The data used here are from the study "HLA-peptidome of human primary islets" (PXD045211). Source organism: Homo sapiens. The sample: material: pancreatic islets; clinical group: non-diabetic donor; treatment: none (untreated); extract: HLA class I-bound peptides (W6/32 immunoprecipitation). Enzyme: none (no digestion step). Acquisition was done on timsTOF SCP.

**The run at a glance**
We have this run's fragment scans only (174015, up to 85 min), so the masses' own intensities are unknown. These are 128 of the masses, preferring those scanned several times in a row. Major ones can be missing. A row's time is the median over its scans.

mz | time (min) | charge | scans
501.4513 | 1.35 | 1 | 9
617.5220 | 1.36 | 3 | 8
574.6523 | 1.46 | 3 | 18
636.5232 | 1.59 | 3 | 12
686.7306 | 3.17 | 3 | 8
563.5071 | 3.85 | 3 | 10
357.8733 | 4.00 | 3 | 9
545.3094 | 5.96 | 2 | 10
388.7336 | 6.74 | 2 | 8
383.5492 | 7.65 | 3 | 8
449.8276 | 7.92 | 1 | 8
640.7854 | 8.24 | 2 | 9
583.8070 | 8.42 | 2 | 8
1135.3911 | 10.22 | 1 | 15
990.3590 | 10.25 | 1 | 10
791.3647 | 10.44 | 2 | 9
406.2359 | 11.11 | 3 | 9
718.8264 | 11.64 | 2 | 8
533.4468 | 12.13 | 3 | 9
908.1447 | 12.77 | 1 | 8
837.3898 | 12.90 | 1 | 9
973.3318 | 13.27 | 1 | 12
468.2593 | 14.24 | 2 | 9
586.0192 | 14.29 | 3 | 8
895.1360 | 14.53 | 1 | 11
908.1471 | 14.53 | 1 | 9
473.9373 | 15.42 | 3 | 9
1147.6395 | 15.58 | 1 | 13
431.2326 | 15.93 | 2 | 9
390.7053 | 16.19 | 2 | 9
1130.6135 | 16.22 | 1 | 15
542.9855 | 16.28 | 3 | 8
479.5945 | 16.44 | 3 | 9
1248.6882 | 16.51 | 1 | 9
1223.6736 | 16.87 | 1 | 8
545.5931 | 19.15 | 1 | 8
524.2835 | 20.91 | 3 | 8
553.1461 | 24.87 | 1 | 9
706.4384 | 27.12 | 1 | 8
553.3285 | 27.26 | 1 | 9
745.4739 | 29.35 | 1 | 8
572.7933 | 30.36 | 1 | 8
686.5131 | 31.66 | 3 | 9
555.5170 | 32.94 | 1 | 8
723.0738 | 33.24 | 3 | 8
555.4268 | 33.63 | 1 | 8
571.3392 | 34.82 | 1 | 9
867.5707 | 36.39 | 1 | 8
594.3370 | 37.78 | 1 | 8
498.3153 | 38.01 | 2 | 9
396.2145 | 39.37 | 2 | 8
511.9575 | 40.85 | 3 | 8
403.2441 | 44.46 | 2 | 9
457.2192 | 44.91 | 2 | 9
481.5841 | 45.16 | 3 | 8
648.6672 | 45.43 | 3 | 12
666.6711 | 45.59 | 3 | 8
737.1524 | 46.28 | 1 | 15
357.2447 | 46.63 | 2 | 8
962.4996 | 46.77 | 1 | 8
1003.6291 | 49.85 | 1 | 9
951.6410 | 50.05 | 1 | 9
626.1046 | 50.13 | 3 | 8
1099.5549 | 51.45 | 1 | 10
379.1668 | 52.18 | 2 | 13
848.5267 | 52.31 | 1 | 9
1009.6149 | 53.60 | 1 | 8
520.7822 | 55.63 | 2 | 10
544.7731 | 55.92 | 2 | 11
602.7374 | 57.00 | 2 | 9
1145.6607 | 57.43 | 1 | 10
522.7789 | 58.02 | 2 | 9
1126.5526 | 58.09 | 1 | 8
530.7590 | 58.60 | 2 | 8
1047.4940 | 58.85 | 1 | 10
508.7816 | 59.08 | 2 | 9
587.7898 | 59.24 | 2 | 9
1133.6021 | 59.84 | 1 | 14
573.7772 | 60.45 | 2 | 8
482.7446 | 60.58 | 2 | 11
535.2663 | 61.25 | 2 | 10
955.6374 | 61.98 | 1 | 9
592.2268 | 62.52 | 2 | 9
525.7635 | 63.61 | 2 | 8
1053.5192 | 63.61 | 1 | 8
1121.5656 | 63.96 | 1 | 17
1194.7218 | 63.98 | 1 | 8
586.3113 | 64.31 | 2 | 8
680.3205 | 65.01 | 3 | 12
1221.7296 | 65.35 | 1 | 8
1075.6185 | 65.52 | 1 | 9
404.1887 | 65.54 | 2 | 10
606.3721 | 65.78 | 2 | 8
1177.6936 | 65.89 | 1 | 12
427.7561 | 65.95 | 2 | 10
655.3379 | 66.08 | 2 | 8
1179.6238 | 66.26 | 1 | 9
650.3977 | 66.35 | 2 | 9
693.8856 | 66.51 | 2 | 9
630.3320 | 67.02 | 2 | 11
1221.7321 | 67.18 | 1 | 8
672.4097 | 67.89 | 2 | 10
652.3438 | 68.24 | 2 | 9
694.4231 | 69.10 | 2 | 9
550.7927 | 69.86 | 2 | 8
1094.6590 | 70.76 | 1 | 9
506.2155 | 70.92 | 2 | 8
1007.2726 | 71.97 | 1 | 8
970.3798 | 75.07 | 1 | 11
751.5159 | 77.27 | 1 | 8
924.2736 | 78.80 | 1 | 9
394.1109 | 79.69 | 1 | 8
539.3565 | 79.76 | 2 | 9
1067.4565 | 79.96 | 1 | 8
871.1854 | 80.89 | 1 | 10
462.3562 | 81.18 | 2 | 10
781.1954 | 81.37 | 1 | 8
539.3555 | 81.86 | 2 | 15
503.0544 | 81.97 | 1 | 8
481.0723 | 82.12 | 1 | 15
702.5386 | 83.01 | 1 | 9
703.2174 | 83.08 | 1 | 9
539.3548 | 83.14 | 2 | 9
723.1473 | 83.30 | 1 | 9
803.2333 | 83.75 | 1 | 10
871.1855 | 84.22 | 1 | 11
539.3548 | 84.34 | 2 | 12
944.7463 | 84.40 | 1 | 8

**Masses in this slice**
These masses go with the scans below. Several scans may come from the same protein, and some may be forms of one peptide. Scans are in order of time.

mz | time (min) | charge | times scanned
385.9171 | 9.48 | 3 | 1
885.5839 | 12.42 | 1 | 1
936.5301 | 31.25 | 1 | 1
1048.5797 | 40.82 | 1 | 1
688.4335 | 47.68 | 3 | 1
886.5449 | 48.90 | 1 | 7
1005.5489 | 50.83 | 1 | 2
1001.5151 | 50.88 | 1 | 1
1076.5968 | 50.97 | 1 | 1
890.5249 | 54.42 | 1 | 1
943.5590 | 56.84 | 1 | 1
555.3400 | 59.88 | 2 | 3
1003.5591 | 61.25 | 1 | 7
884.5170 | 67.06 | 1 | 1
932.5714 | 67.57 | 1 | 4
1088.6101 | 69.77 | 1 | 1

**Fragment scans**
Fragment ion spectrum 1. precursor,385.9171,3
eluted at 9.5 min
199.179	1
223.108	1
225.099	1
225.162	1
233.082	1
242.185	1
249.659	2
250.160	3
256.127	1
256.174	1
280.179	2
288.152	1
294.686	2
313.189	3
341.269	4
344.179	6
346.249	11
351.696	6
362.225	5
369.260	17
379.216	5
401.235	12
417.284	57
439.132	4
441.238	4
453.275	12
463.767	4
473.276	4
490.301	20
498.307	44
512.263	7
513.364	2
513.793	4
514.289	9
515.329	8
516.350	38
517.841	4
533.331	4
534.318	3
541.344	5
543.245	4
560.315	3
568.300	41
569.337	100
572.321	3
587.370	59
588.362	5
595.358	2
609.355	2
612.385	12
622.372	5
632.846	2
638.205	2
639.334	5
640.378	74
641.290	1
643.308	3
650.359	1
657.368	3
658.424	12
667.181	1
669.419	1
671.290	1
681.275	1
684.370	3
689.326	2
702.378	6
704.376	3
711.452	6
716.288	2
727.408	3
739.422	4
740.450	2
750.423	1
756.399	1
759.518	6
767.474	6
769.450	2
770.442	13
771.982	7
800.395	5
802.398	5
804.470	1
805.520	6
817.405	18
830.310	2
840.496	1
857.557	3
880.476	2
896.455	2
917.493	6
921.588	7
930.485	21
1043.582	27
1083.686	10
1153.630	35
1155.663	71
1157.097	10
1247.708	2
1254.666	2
Interpretation: RVLEAAVAAKK [99%]
Protein: Translation initiation factor eIF2B subunit alpha (EIF2B1, Q14232)
Peak annotations: 249.659 is b4++; 250.160 is y5-NH3++; 256.174 is b2; 313.189 is AAVA internal; 341.269 is a3; 346.249 is y3; 369.260 is b3; 417.284 is y4; 498.307 is b4; 516.350 is y5; 541.344 is a5; 569.337 is b5; 587.370 is y6; 612.385 is a6; 622.372 is b6-H2O; 640.378 is b6; 658.424 is y7; 711.452 is a7; 739.422 is b7; 769.450 is y8-H2O; 770.442 is y8-NH3

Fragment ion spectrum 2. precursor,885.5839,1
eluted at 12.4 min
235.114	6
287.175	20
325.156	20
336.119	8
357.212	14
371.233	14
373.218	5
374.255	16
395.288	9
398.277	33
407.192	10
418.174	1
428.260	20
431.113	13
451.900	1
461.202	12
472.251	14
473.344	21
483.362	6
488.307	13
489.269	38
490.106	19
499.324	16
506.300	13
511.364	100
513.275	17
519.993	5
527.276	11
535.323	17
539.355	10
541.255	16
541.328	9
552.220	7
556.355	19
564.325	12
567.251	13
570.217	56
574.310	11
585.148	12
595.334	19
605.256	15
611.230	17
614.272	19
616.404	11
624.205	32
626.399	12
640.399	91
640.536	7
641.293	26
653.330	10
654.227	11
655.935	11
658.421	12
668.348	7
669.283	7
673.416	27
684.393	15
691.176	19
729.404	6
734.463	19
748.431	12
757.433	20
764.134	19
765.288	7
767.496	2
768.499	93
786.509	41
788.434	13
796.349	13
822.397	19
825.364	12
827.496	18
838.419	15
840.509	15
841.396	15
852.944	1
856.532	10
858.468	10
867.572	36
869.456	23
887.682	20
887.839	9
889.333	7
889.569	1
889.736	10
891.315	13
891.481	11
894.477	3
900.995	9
Interpretation: VLGKIEKV [99%]
Protein: Lipopolysaccharide-responsive and beige-like anchor protein (LRBA, P50851)
Peak annotations: 357.212 is y3-H2O; 371.233 is KIE internal; 398.277 is b4; 483.362 is a5; 488.307 is y4; 499.324 is KIEK internal; 511.364 is b5; 616.404 is y5; 640.399 is b6; 673.416 is y6; 768.499 is b7; 786.509 is y7; 867.572 is p-H2O

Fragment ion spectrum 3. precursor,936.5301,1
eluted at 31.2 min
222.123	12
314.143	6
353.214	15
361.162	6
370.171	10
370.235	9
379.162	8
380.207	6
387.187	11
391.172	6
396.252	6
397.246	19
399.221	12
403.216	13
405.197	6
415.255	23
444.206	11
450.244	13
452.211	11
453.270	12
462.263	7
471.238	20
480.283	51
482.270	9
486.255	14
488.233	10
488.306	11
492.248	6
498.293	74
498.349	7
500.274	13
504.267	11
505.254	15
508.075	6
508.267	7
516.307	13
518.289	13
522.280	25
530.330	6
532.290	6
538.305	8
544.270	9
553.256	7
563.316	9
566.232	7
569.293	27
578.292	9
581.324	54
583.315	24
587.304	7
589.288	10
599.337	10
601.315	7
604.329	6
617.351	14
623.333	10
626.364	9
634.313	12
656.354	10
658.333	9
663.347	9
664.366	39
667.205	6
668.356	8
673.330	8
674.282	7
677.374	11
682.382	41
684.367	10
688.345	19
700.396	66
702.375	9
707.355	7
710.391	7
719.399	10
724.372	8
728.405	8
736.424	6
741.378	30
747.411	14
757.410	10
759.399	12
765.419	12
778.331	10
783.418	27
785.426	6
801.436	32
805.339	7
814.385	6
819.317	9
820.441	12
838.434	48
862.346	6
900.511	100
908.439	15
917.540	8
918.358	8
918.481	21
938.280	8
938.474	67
Interpretation: VLTTTTTTV [99%]
Protein: Mucin-5B (MUC5B, Q9HC84)
Peak annotations: 397.246 is b4-H2O; 403.216 is y4-H2O; 405.197 is TTTT internal; 415.255 is b4; 488.306 is a5; 498.293 is b5-H2O; 504.267 is y5-H2O; 516.307 is b5; 522.280 is y5; 599.337 is b6-H2O; 617.351 is b6; 623.333 is y6; 700.396 is b7-H2O; 724.372 is y7; 801.436 is b8-H2O

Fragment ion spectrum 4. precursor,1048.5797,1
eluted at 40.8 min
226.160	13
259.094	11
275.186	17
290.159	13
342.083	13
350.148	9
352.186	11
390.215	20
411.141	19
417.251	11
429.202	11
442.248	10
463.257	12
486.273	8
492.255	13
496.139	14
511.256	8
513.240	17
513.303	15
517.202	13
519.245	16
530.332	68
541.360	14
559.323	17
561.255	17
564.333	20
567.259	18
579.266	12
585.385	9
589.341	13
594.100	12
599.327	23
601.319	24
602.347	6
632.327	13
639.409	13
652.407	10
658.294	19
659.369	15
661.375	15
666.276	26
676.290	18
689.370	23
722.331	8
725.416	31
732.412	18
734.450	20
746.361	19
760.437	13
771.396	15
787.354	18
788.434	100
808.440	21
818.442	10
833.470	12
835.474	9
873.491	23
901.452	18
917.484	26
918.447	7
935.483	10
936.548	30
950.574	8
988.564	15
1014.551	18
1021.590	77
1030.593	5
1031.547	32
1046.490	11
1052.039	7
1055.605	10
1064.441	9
Interpretation: LFEEIREI [90%]
Protein: T-complex protein 11-like protein 2 (TCP11L2, Q8N4U5)
Peak annotations: 390.215 is b3; 417.251 is y3; 513.303 is y4-NH3; 519.245 is b4; 530.332 is y4; 632.327 is b5; 659.369 is y5; 760.437 is a6; 771.396 is b6-NH3; 788.434 is b6; 917.484 is b7; 918.447 is y7-NH3; 935.483 is y7; 1030.593 is p-H2O; 1031.547 is p-NH3

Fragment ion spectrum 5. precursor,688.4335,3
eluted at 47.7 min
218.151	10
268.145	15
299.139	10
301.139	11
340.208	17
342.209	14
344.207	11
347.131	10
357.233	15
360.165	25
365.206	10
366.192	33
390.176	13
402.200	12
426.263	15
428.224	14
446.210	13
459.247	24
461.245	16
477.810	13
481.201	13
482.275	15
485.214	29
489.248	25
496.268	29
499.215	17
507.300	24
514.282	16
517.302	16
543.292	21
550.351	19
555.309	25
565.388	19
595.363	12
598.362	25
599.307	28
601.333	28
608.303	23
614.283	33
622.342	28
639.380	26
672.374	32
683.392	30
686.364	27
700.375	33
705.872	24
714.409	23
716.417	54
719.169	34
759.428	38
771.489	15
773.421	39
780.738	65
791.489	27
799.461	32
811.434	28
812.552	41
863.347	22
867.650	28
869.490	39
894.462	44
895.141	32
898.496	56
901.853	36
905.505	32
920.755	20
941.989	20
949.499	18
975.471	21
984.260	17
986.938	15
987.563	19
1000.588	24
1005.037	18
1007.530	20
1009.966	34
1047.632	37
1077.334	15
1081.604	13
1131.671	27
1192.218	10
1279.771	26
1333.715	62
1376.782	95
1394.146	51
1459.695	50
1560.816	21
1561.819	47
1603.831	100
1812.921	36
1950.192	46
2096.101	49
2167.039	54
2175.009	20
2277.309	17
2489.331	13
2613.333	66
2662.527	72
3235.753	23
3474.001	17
Interpretation: none found

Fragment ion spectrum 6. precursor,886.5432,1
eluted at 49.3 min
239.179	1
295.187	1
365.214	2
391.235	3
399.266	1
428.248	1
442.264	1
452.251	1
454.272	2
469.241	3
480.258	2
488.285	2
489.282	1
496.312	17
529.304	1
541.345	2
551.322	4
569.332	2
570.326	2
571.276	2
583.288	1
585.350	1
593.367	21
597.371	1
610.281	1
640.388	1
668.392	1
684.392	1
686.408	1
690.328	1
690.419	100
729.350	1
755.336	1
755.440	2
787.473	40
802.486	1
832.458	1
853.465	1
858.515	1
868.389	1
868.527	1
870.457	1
Interpretation: VPPPPPVAL [99%]
Protein: YLP motif-containing protein 1 (YLPM1, P49750)
Peak annotations: 365.214 is PPVA internal; 391.235 is b4; 399.266 is y4; 488.285 is b5; 489.282 is b5 isotope; 496.312 is y5; 585.350 is b6; 593.367 is y6; 684.392 is b7; 690.419 is y7; 755.440 is b8; 787.473 is y8; 868.527 is p-H2O

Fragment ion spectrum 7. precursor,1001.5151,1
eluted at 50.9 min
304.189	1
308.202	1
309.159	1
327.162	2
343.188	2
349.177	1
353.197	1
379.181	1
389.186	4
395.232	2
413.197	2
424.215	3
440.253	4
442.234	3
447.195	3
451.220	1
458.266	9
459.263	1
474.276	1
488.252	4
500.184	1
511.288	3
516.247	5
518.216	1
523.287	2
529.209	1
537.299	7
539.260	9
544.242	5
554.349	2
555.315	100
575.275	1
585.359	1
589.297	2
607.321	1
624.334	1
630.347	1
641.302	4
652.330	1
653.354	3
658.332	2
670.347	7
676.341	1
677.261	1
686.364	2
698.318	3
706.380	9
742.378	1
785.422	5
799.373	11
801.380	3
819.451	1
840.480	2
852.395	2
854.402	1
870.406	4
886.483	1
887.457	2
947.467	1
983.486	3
Interpretation: SLMDPPGTAL [99%]
Protein: Mediator of RNA polymerase II transcription subunit 24 (MED24, O75448)
Peak annotations: 304.189 is y3; 440.253 is y5-H2O; 447.195 is b4; 458.266 is y5; 459.263 is y5 isotope; 516.247 is a5; 537.299 is y6-H2O; 544.242 is b5; 555.315 is y6; 641.302 is b6; 652.330 is y7-H2O; 670.347 is y7; 698.318 is b7; 799.373 is b8; 801.380 is y8; 852.395 is b9-H2O; 870.406 is b9; 983.486 is p-H2O

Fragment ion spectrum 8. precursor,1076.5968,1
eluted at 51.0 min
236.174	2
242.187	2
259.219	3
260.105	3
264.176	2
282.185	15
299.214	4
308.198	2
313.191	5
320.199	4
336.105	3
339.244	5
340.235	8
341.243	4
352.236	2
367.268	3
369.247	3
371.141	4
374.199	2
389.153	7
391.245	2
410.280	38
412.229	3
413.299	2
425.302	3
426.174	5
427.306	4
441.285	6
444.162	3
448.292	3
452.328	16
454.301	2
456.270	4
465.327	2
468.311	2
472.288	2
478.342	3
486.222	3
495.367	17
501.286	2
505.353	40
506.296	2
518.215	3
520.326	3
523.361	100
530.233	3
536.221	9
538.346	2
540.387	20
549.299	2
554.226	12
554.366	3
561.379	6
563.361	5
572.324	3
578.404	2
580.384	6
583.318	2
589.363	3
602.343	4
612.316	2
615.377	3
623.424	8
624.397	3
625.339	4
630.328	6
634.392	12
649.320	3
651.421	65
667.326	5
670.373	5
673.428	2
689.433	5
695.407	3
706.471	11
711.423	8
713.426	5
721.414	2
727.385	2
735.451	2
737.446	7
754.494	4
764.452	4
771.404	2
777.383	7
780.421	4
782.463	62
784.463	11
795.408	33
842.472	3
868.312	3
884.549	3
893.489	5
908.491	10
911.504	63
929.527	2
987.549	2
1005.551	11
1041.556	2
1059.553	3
Interpretation: APLKLQMEF [99%]
Protein: Proteasome maturation protein (POMP, Q9Y244)
Peak annotations: 242.187 is LK internal; 260.105 is QM internal; 282.185 is b3; 339.244 is PLK internal; 371.141 is QME-H2O internal; 389.153 is QME internal; 410.280 is b4; 426.174 is y3; 452.328 is PLKL internal; 495.367 is a5; 501.286 is KLQM internal; 505.353 is b5-H2O; 523.361 is b5; 536.221 is y4-H2O; 554.226 is y4; 580.384 is PLKLQ internal; 623.424 is a6; 634.392 is b6-NH3; 651.421 is b6; 667.326 is y5; 711.423 is PLKLQM internal; 764.452 is b7-H2O; 777.383 is y6-H2O; 782.463 is b7; 795.408 is y6; 893.489 is b8-H2O; 908.491 is y7; 911.504 is b8; 987.549 is y8-H2O; 1005.551 is y8; 1059.553 is p-NH3

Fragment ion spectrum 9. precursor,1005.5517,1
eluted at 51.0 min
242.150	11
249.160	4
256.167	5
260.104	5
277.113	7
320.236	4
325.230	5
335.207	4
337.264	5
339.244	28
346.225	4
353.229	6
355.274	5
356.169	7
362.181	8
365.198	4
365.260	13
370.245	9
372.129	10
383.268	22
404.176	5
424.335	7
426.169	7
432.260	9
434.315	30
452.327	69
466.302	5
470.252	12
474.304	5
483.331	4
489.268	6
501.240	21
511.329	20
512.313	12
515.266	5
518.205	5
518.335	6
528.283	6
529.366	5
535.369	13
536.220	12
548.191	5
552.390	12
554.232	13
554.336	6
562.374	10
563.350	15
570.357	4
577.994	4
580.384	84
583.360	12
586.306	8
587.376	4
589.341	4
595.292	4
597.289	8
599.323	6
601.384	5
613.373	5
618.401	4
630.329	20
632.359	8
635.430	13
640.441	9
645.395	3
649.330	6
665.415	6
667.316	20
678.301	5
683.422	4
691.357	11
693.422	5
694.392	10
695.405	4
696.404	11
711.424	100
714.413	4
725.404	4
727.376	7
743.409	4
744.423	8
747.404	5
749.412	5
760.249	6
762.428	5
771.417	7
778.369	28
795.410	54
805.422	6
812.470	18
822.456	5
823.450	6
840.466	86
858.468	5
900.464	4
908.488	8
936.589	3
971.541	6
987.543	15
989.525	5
Against scan 8, the neutral mass is about 71.05 Da lighter. Recurring here: scan 8's y3, y4, y5, y6 and y7. Shifted by that mass: scan 8's b4 to 339.244 (b3 here), b5 to 452.327 (b4 here), b6 to 580.384 (b5 here), b7 to 711.424 (b6 here), b8 to 840.466 (b7 here).
Interpretation: PLKLQMEF [99%]
Protein: Proteasome maturation protein (POMP, Q9Y244)
Peak annotations: 242.150 is LQ internal; 260.104 is QM internal; 339.244 is b3; 355.274 is LKL internal; 370.245 is KLQ internal; 424.335 is a4; 426.169 is y3; 434.315 is b4-H2O; 452.327 is b4; 483.331 is LKLQ internal; 536.220 is y4-H2O; 552.390 is a5; 554.232 is y4; 562.374 is b5-H2O; 563.350 is b5-NH3; 580.384 is b5; 667.316 is y5; 683.422 is a6; 693.422 is b6-H2O; 694.392 is b6-NH3; 695.405 is b6-NH3 isotope; 711.424 is b6; 778.369 is y6-NH3; 795.410 is y6; 812.470 is a7; 822.456 is b7-H2O; 823.450 is b7-NH3; 840.466 is b7; 908.488 is y7; 987.543 is p-H2O

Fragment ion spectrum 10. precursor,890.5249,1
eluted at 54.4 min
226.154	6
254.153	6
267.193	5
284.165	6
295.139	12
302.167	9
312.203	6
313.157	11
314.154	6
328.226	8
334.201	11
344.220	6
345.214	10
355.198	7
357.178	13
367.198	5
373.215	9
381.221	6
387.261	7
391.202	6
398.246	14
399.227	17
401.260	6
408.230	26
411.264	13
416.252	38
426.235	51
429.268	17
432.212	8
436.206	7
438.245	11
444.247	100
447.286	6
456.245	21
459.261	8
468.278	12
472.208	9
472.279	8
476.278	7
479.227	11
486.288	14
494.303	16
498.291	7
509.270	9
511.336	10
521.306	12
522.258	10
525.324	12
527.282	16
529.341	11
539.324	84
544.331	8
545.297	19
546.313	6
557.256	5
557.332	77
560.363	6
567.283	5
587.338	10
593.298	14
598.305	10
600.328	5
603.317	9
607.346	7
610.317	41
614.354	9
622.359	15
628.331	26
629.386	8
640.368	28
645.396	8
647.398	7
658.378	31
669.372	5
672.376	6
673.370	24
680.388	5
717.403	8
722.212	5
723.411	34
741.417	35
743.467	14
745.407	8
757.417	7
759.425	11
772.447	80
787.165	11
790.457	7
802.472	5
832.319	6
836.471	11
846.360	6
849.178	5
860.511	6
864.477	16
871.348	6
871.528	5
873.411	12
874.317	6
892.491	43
Interpretation: AATSLITTL [95%]
Protein: AP-2 complex subunit alpha-2 (AP2A2, O94973)
Peak annotations: 284.165 is TSL-H2O internal; 302.167 is TSL internal; 313.157 is b4-H2O; 328.226 is LIT internal; 334.201 is y3; 373.215 is ATSL internal; 416.252 is a5; 426.235 is b5-H2O; 429.268 is y4-H2O; 444.247 is b5; 447.286 is y4; 529.341 is a6; 539.324 is b6-H2O; 557.332 is b6; 560.363 is y5; 629.386 is y6-H2O; 640.368 is b7-H2O; 647.398 is y6; 658.378 is b7; 741.417 is b8-H2O; 759.425 is b8

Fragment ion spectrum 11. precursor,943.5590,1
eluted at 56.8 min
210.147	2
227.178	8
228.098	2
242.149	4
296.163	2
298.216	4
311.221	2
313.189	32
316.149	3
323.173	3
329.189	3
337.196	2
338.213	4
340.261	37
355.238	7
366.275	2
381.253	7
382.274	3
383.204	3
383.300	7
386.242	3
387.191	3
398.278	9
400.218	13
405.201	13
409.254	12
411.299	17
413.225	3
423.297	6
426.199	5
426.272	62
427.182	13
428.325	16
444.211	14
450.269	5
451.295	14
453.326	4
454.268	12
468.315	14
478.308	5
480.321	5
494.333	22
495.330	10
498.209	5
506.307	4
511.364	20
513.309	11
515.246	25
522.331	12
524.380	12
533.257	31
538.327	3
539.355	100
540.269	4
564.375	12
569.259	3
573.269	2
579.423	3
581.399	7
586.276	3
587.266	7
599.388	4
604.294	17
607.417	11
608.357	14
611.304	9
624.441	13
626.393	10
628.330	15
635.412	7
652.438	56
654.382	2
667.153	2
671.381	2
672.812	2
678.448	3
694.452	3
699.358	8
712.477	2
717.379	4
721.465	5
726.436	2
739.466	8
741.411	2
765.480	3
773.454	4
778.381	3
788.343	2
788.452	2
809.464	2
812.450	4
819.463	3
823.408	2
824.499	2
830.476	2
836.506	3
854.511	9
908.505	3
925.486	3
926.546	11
Interpretation: LLLAQLSDA [99%]
Protein: Transmembrane protein 9B (TMEM9B, Q9NQ34)
Peak annotations: 227.178 is b2; 242.149 is QL internal; 298.216 is LLA internal; 313.189 is LAQ internal; 316.149 is LSD internal; 340.261 is b3; 383.300 is a4; 387.191 is y4-H2O; 400.218 is AQLS internal; 405.201 is y4; 411.299 is b4; 426.272 is LLAQ internal; 444.211 is QLSD internal; 511.364 is a5; 515.246 is y5-H2O; 522.331 is b5-NH3; 533.257 is y5; 539.355 is b5; 586.276 is y6-H2O; 587.266 is y6-NH3; 604.294 is y6; 624.441 is a6; 635.412 is b6-NH3; 652.438 is b6; 699.358 is y7-H2O; 717.379 is y7; 721.465 is b7-H2O; 739.466 is b7; 812.450 is y8-H2O; 830.476 is y8; 836.506 is b8-H2O; 854.511 is b8

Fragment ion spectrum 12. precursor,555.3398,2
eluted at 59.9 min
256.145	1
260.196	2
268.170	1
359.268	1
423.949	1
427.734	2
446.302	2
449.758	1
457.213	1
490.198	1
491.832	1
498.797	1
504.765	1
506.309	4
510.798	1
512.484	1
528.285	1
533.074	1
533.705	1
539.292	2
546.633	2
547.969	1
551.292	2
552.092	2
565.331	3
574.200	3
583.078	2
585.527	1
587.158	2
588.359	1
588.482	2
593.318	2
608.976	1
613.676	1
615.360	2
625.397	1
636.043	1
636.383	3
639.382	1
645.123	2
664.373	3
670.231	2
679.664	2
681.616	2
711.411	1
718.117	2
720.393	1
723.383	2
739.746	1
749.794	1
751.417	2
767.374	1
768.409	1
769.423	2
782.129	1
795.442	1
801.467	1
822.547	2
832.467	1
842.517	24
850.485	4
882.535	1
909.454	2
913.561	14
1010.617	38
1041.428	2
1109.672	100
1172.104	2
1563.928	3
Interpretation: VPAPWLSVKL [99%]
Protein: AP-2 complex subunit alpha-2 (AP2A2, O94973) (or a close relative)
Peak annotations: 260.196 is y2; 268.170 is b3; 359.268 is y3; 446.302 is y4; 551.292 is b5; 636.383 is a6; 664.373 is b6; 751.417 is b7; 832.467 is b8-H2O; 842.517 is y7; 850.485 is b8; 913.561 is y8; 1010.617 is y9; 1109.672 is p

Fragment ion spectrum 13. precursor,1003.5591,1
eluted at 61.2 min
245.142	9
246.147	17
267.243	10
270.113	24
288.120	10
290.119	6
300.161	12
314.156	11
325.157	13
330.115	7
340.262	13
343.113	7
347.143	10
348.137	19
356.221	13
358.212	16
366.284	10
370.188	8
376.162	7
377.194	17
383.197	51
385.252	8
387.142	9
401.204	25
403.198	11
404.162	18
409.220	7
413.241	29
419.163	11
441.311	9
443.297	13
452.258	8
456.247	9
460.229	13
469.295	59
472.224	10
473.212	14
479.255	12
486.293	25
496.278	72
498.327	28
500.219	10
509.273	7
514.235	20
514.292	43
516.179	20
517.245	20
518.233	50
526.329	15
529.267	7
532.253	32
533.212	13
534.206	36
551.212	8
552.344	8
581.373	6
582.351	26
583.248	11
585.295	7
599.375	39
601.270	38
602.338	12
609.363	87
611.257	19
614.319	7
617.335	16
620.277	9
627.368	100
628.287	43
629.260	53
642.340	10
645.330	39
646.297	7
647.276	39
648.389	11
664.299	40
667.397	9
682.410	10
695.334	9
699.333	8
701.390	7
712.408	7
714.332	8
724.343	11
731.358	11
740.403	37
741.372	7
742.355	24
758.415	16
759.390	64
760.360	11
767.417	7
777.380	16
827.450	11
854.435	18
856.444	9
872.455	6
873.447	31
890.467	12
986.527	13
Interpretation: ILLEGTMNL [99%]
Protein: Mediator of RNA polymerase II transcription subunit 24 (MED24, O75448)
Peak annotations: 246.147 is y2; 270.113 is EGT-H2O internal; 288.120 is EGT internal; 290.119 is GTM internal; 300.161 is LEG internal; 340.262 is b3; 347.143 is TMN internal; 356.221 is LLE internal; 377.194 is y3; 401.204 is LEGT internal; 404.162 is GTMN internal; 413.241 is LLEG internal; 419.163 is EGTM internal; 441.311 is a4; 460.229 is y4-H2O; 469.295 is b4; 498.327 is a5; 517.245 is y5-H2O; 518.233 is y5-NH3; 526.329 is b5; 599.375 is a6; 609.363 is b6-H2O; 627.368 is b6; 646.297 is y6-H2O; 647.276 is y6-NH3; 664.299 is y6; 740.403 is b7-H2O; 758.415 is b7; 759.390 is y7-H2O; 760.360 is y7-NH3; 777.380 is y7; 854.435 is b8-H2O; 872.455 is b8; 873.447 is y8-NH3; 890.467 is y8; 986.527 is p-NH3

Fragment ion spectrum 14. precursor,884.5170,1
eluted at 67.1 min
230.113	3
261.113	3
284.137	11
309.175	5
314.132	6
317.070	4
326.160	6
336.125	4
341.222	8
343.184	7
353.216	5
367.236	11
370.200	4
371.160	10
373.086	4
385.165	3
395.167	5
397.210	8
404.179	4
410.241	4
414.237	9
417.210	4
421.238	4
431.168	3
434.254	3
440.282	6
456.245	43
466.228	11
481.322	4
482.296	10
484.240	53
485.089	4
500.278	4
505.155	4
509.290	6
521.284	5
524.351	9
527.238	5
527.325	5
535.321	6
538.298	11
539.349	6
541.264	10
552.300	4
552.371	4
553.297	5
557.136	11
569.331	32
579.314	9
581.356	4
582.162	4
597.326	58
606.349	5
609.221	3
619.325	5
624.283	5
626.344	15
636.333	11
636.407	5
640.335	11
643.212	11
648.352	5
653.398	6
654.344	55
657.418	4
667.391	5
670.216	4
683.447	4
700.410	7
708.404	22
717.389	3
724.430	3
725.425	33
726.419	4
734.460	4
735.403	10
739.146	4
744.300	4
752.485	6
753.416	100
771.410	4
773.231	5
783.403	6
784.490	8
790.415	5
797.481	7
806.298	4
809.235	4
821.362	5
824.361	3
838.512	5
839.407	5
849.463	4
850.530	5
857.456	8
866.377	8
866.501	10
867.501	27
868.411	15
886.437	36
Interpretation: SPEGLLGVL [99%]
Protein: Mediator of RNA polymerase II transcription subunit 24 (MED24, O75448)
Peak annotations: 314.132 is b3; 341.222 is GLLG internal; 371.160 is b4; 397.210 is PEGL internal; 456.245 is a5; 466.228 is b5-H2O; 484.240 is b5; 569.331 is a6; 579.314 is b6-H2O; 597.326 is b6; 626.344 is a7; 636.333 is b7-H2O; 654.344 is b7; 700.410 is y7; 725.425 is a8; 726.419 is a8 isotope; 735.403 is b8-H2O; 753.416 is b8; 797.481 is y8; 866.501 is p-H2O; 867.501 is p-NH3

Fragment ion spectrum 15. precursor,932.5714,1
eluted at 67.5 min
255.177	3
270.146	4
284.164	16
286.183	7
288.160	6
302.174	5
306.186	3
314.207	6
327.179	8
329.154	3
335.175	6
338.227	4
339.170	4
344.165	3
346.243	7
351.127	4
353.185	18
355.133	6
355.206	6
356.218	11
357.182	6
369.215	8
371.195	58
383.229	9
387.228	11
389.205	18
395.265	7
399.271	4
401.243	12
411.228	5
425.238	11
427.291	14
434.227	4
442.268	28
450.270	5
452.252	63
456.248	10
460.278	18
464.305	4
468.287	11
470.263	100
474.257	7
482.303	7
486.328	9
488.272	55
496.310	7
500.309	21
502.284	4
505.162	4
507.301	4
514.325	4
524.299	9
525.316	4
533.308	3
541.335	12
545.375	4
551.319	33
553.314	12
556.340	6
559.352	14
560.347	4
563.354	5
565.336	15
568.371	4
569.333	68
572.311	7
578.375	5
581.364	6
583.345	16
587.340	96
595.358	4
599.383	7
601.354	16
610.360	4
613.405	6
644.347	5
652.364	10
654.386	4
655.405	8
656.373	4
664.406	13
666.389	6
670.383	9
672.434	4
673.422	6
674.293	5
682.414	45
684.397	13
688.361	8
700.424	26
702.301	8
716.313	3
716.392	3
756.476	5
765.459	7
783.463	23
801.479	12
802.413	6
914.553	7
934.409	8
Interpretation: SLTSVVLTL [95%]
Protein: Probable ATP-dependent RNA helicase DHX40 (DHX40, Q8IX18)
Peak annotations: 270.146 is TSV-H2O internal; 288.160 is TSV internal; 302.174 is b3; 314.207 is VLT internal; 346.243 is y3; 371.195 is b4-H2O; 387.228 is TSVV internal; 389.205 is b4; 401.243 is LTSV internal; 427.291 is y4-H2O; 460.278 is a5; 470.263 is b5-H2O; 488.272 is b5; 559.352 is a6; 560.347 is a6 isotope; 569.333 is b6-H2O; 587.340 is b6; 613.405 is y6-H2O; 672.434 is a7; 682.414 is b7-H2O; 700.424 is b7; 783.463 is b8-H2O; 801.479 is b8; 914.553 is p-H2O

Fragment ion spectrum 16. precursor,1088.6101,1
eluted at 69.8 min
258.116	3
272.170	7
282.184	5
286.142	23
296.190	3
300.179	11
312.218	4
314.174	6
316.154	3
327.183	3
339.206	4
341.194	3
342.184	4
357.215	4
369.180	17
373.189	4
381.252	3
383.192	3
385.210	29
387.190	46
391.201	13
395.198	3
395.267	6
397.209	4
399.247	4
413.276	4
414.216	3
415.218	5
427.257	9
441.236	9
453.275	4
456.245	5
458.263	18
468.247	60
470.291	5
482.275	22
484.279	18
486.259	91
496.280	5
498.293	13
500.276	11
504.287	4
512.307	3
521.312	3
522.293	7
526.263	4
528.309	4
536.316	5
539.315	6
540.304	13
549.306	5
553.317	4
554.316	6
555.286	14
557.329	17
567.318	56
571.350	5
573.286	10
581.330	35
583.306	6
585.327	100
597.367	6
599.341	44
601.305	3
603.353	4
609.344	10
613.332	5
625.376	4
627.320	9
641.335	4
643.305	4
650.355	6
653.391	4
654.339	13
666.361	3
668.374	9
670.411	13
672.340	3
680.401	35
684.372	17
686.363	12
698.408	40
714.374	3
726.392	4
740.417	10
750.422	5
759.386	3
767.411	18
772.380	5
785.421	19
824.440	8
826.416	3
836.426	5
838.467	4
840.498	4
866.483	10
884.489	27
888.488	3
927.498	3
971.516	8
Interpretation: TVADVVLWSV [99%]
Protein: Aminoacyl tRNA synthase complex-interacting multifunctional protein 2 (AIMP2, Q13155)
Peak annotations: 286.142 is VAD internal; 314.174 is DVV internal; 373.189 is y3-H2O; 385.210 is VADV internal; 387.190 is b4; 391.201 is y3; 399.247 is VLW internal; 427.257 is DVVL internal; 458.263 is a5; 468.247 is b5-H2O; 486.259 is b5; 504.287 is y4; 557.329 is a6; 567.318 is b6-H2O; 585.327 is b6; 603.353 is y5; 670.411 is a7; 680.401 is b7-H2O; 698.408 is b7; 866.483 is b8-H2O; 884.489 is b8; 888.488 is y8; 971.516 is b9

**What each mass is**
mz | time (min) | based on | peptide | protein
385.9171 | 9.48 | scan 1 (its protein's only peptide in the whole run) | RVLEAAVAAKK | EIF2B1 (rests on one peptide)
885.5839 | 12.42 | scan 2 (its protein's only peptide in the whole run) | VLGKIEKV | LRBA (rests on one peptide)
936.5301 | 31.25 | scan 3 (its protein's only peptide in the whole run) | VLTTTTTTV | MUC5B (rests on one peptide)
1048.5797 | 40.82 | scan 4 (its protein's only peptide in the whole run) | LFEEIREI | TCP11L2 (rests on one peptide)
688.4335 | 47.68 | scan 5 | unassigned | -
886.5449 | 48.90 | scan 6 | VPPPPPVAL | YLPM1
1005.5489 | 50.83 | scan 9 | PLKLQMEF | POMP
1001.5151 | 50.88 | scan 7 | SLMDPPGTAL | MED24
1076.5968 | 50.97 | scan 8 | APLKLQMEF | POMP
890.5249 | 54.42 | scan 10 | AATSLITTL | AP2A2
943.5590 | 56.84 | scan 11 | LLLAQLSDA | TMEM9B
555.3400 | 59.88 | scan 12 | VPAPWLSVKL | AP2A2 (or a close relative)
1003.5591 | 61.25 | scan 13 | ILLEGTMNL | MED24
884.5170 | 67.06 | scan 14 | SPEGLLGVL | MED24
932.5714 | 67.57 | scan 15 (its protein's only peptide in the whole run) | SLTSVVLTL | DHX40 (rests on one peptide)
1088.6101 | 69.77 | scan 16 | TVADVVLWSV | AIMP2

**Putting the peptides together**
- Scans 7, 13 and 14: 3 peptides of Mediator of RNA polymerase II transcription subunit 24 (MED24, O75448). These scans cover residues 248-256, 431-439 and 800-809 of its 989 residues.
- Scans 8 and 9: 2 peptides of Proteasome maturation protein (POMP, Q9Y244). These scans cover residues 75-83 of its 141 residues.
- Scans 10 and 12: 2 peptides of AP-2 complex subunit alpha-2 (AP2A2, O94973). These scans cover residues 206-214 and 252-261 of its 939 residues. 1 of the peptides could also come from a close relative.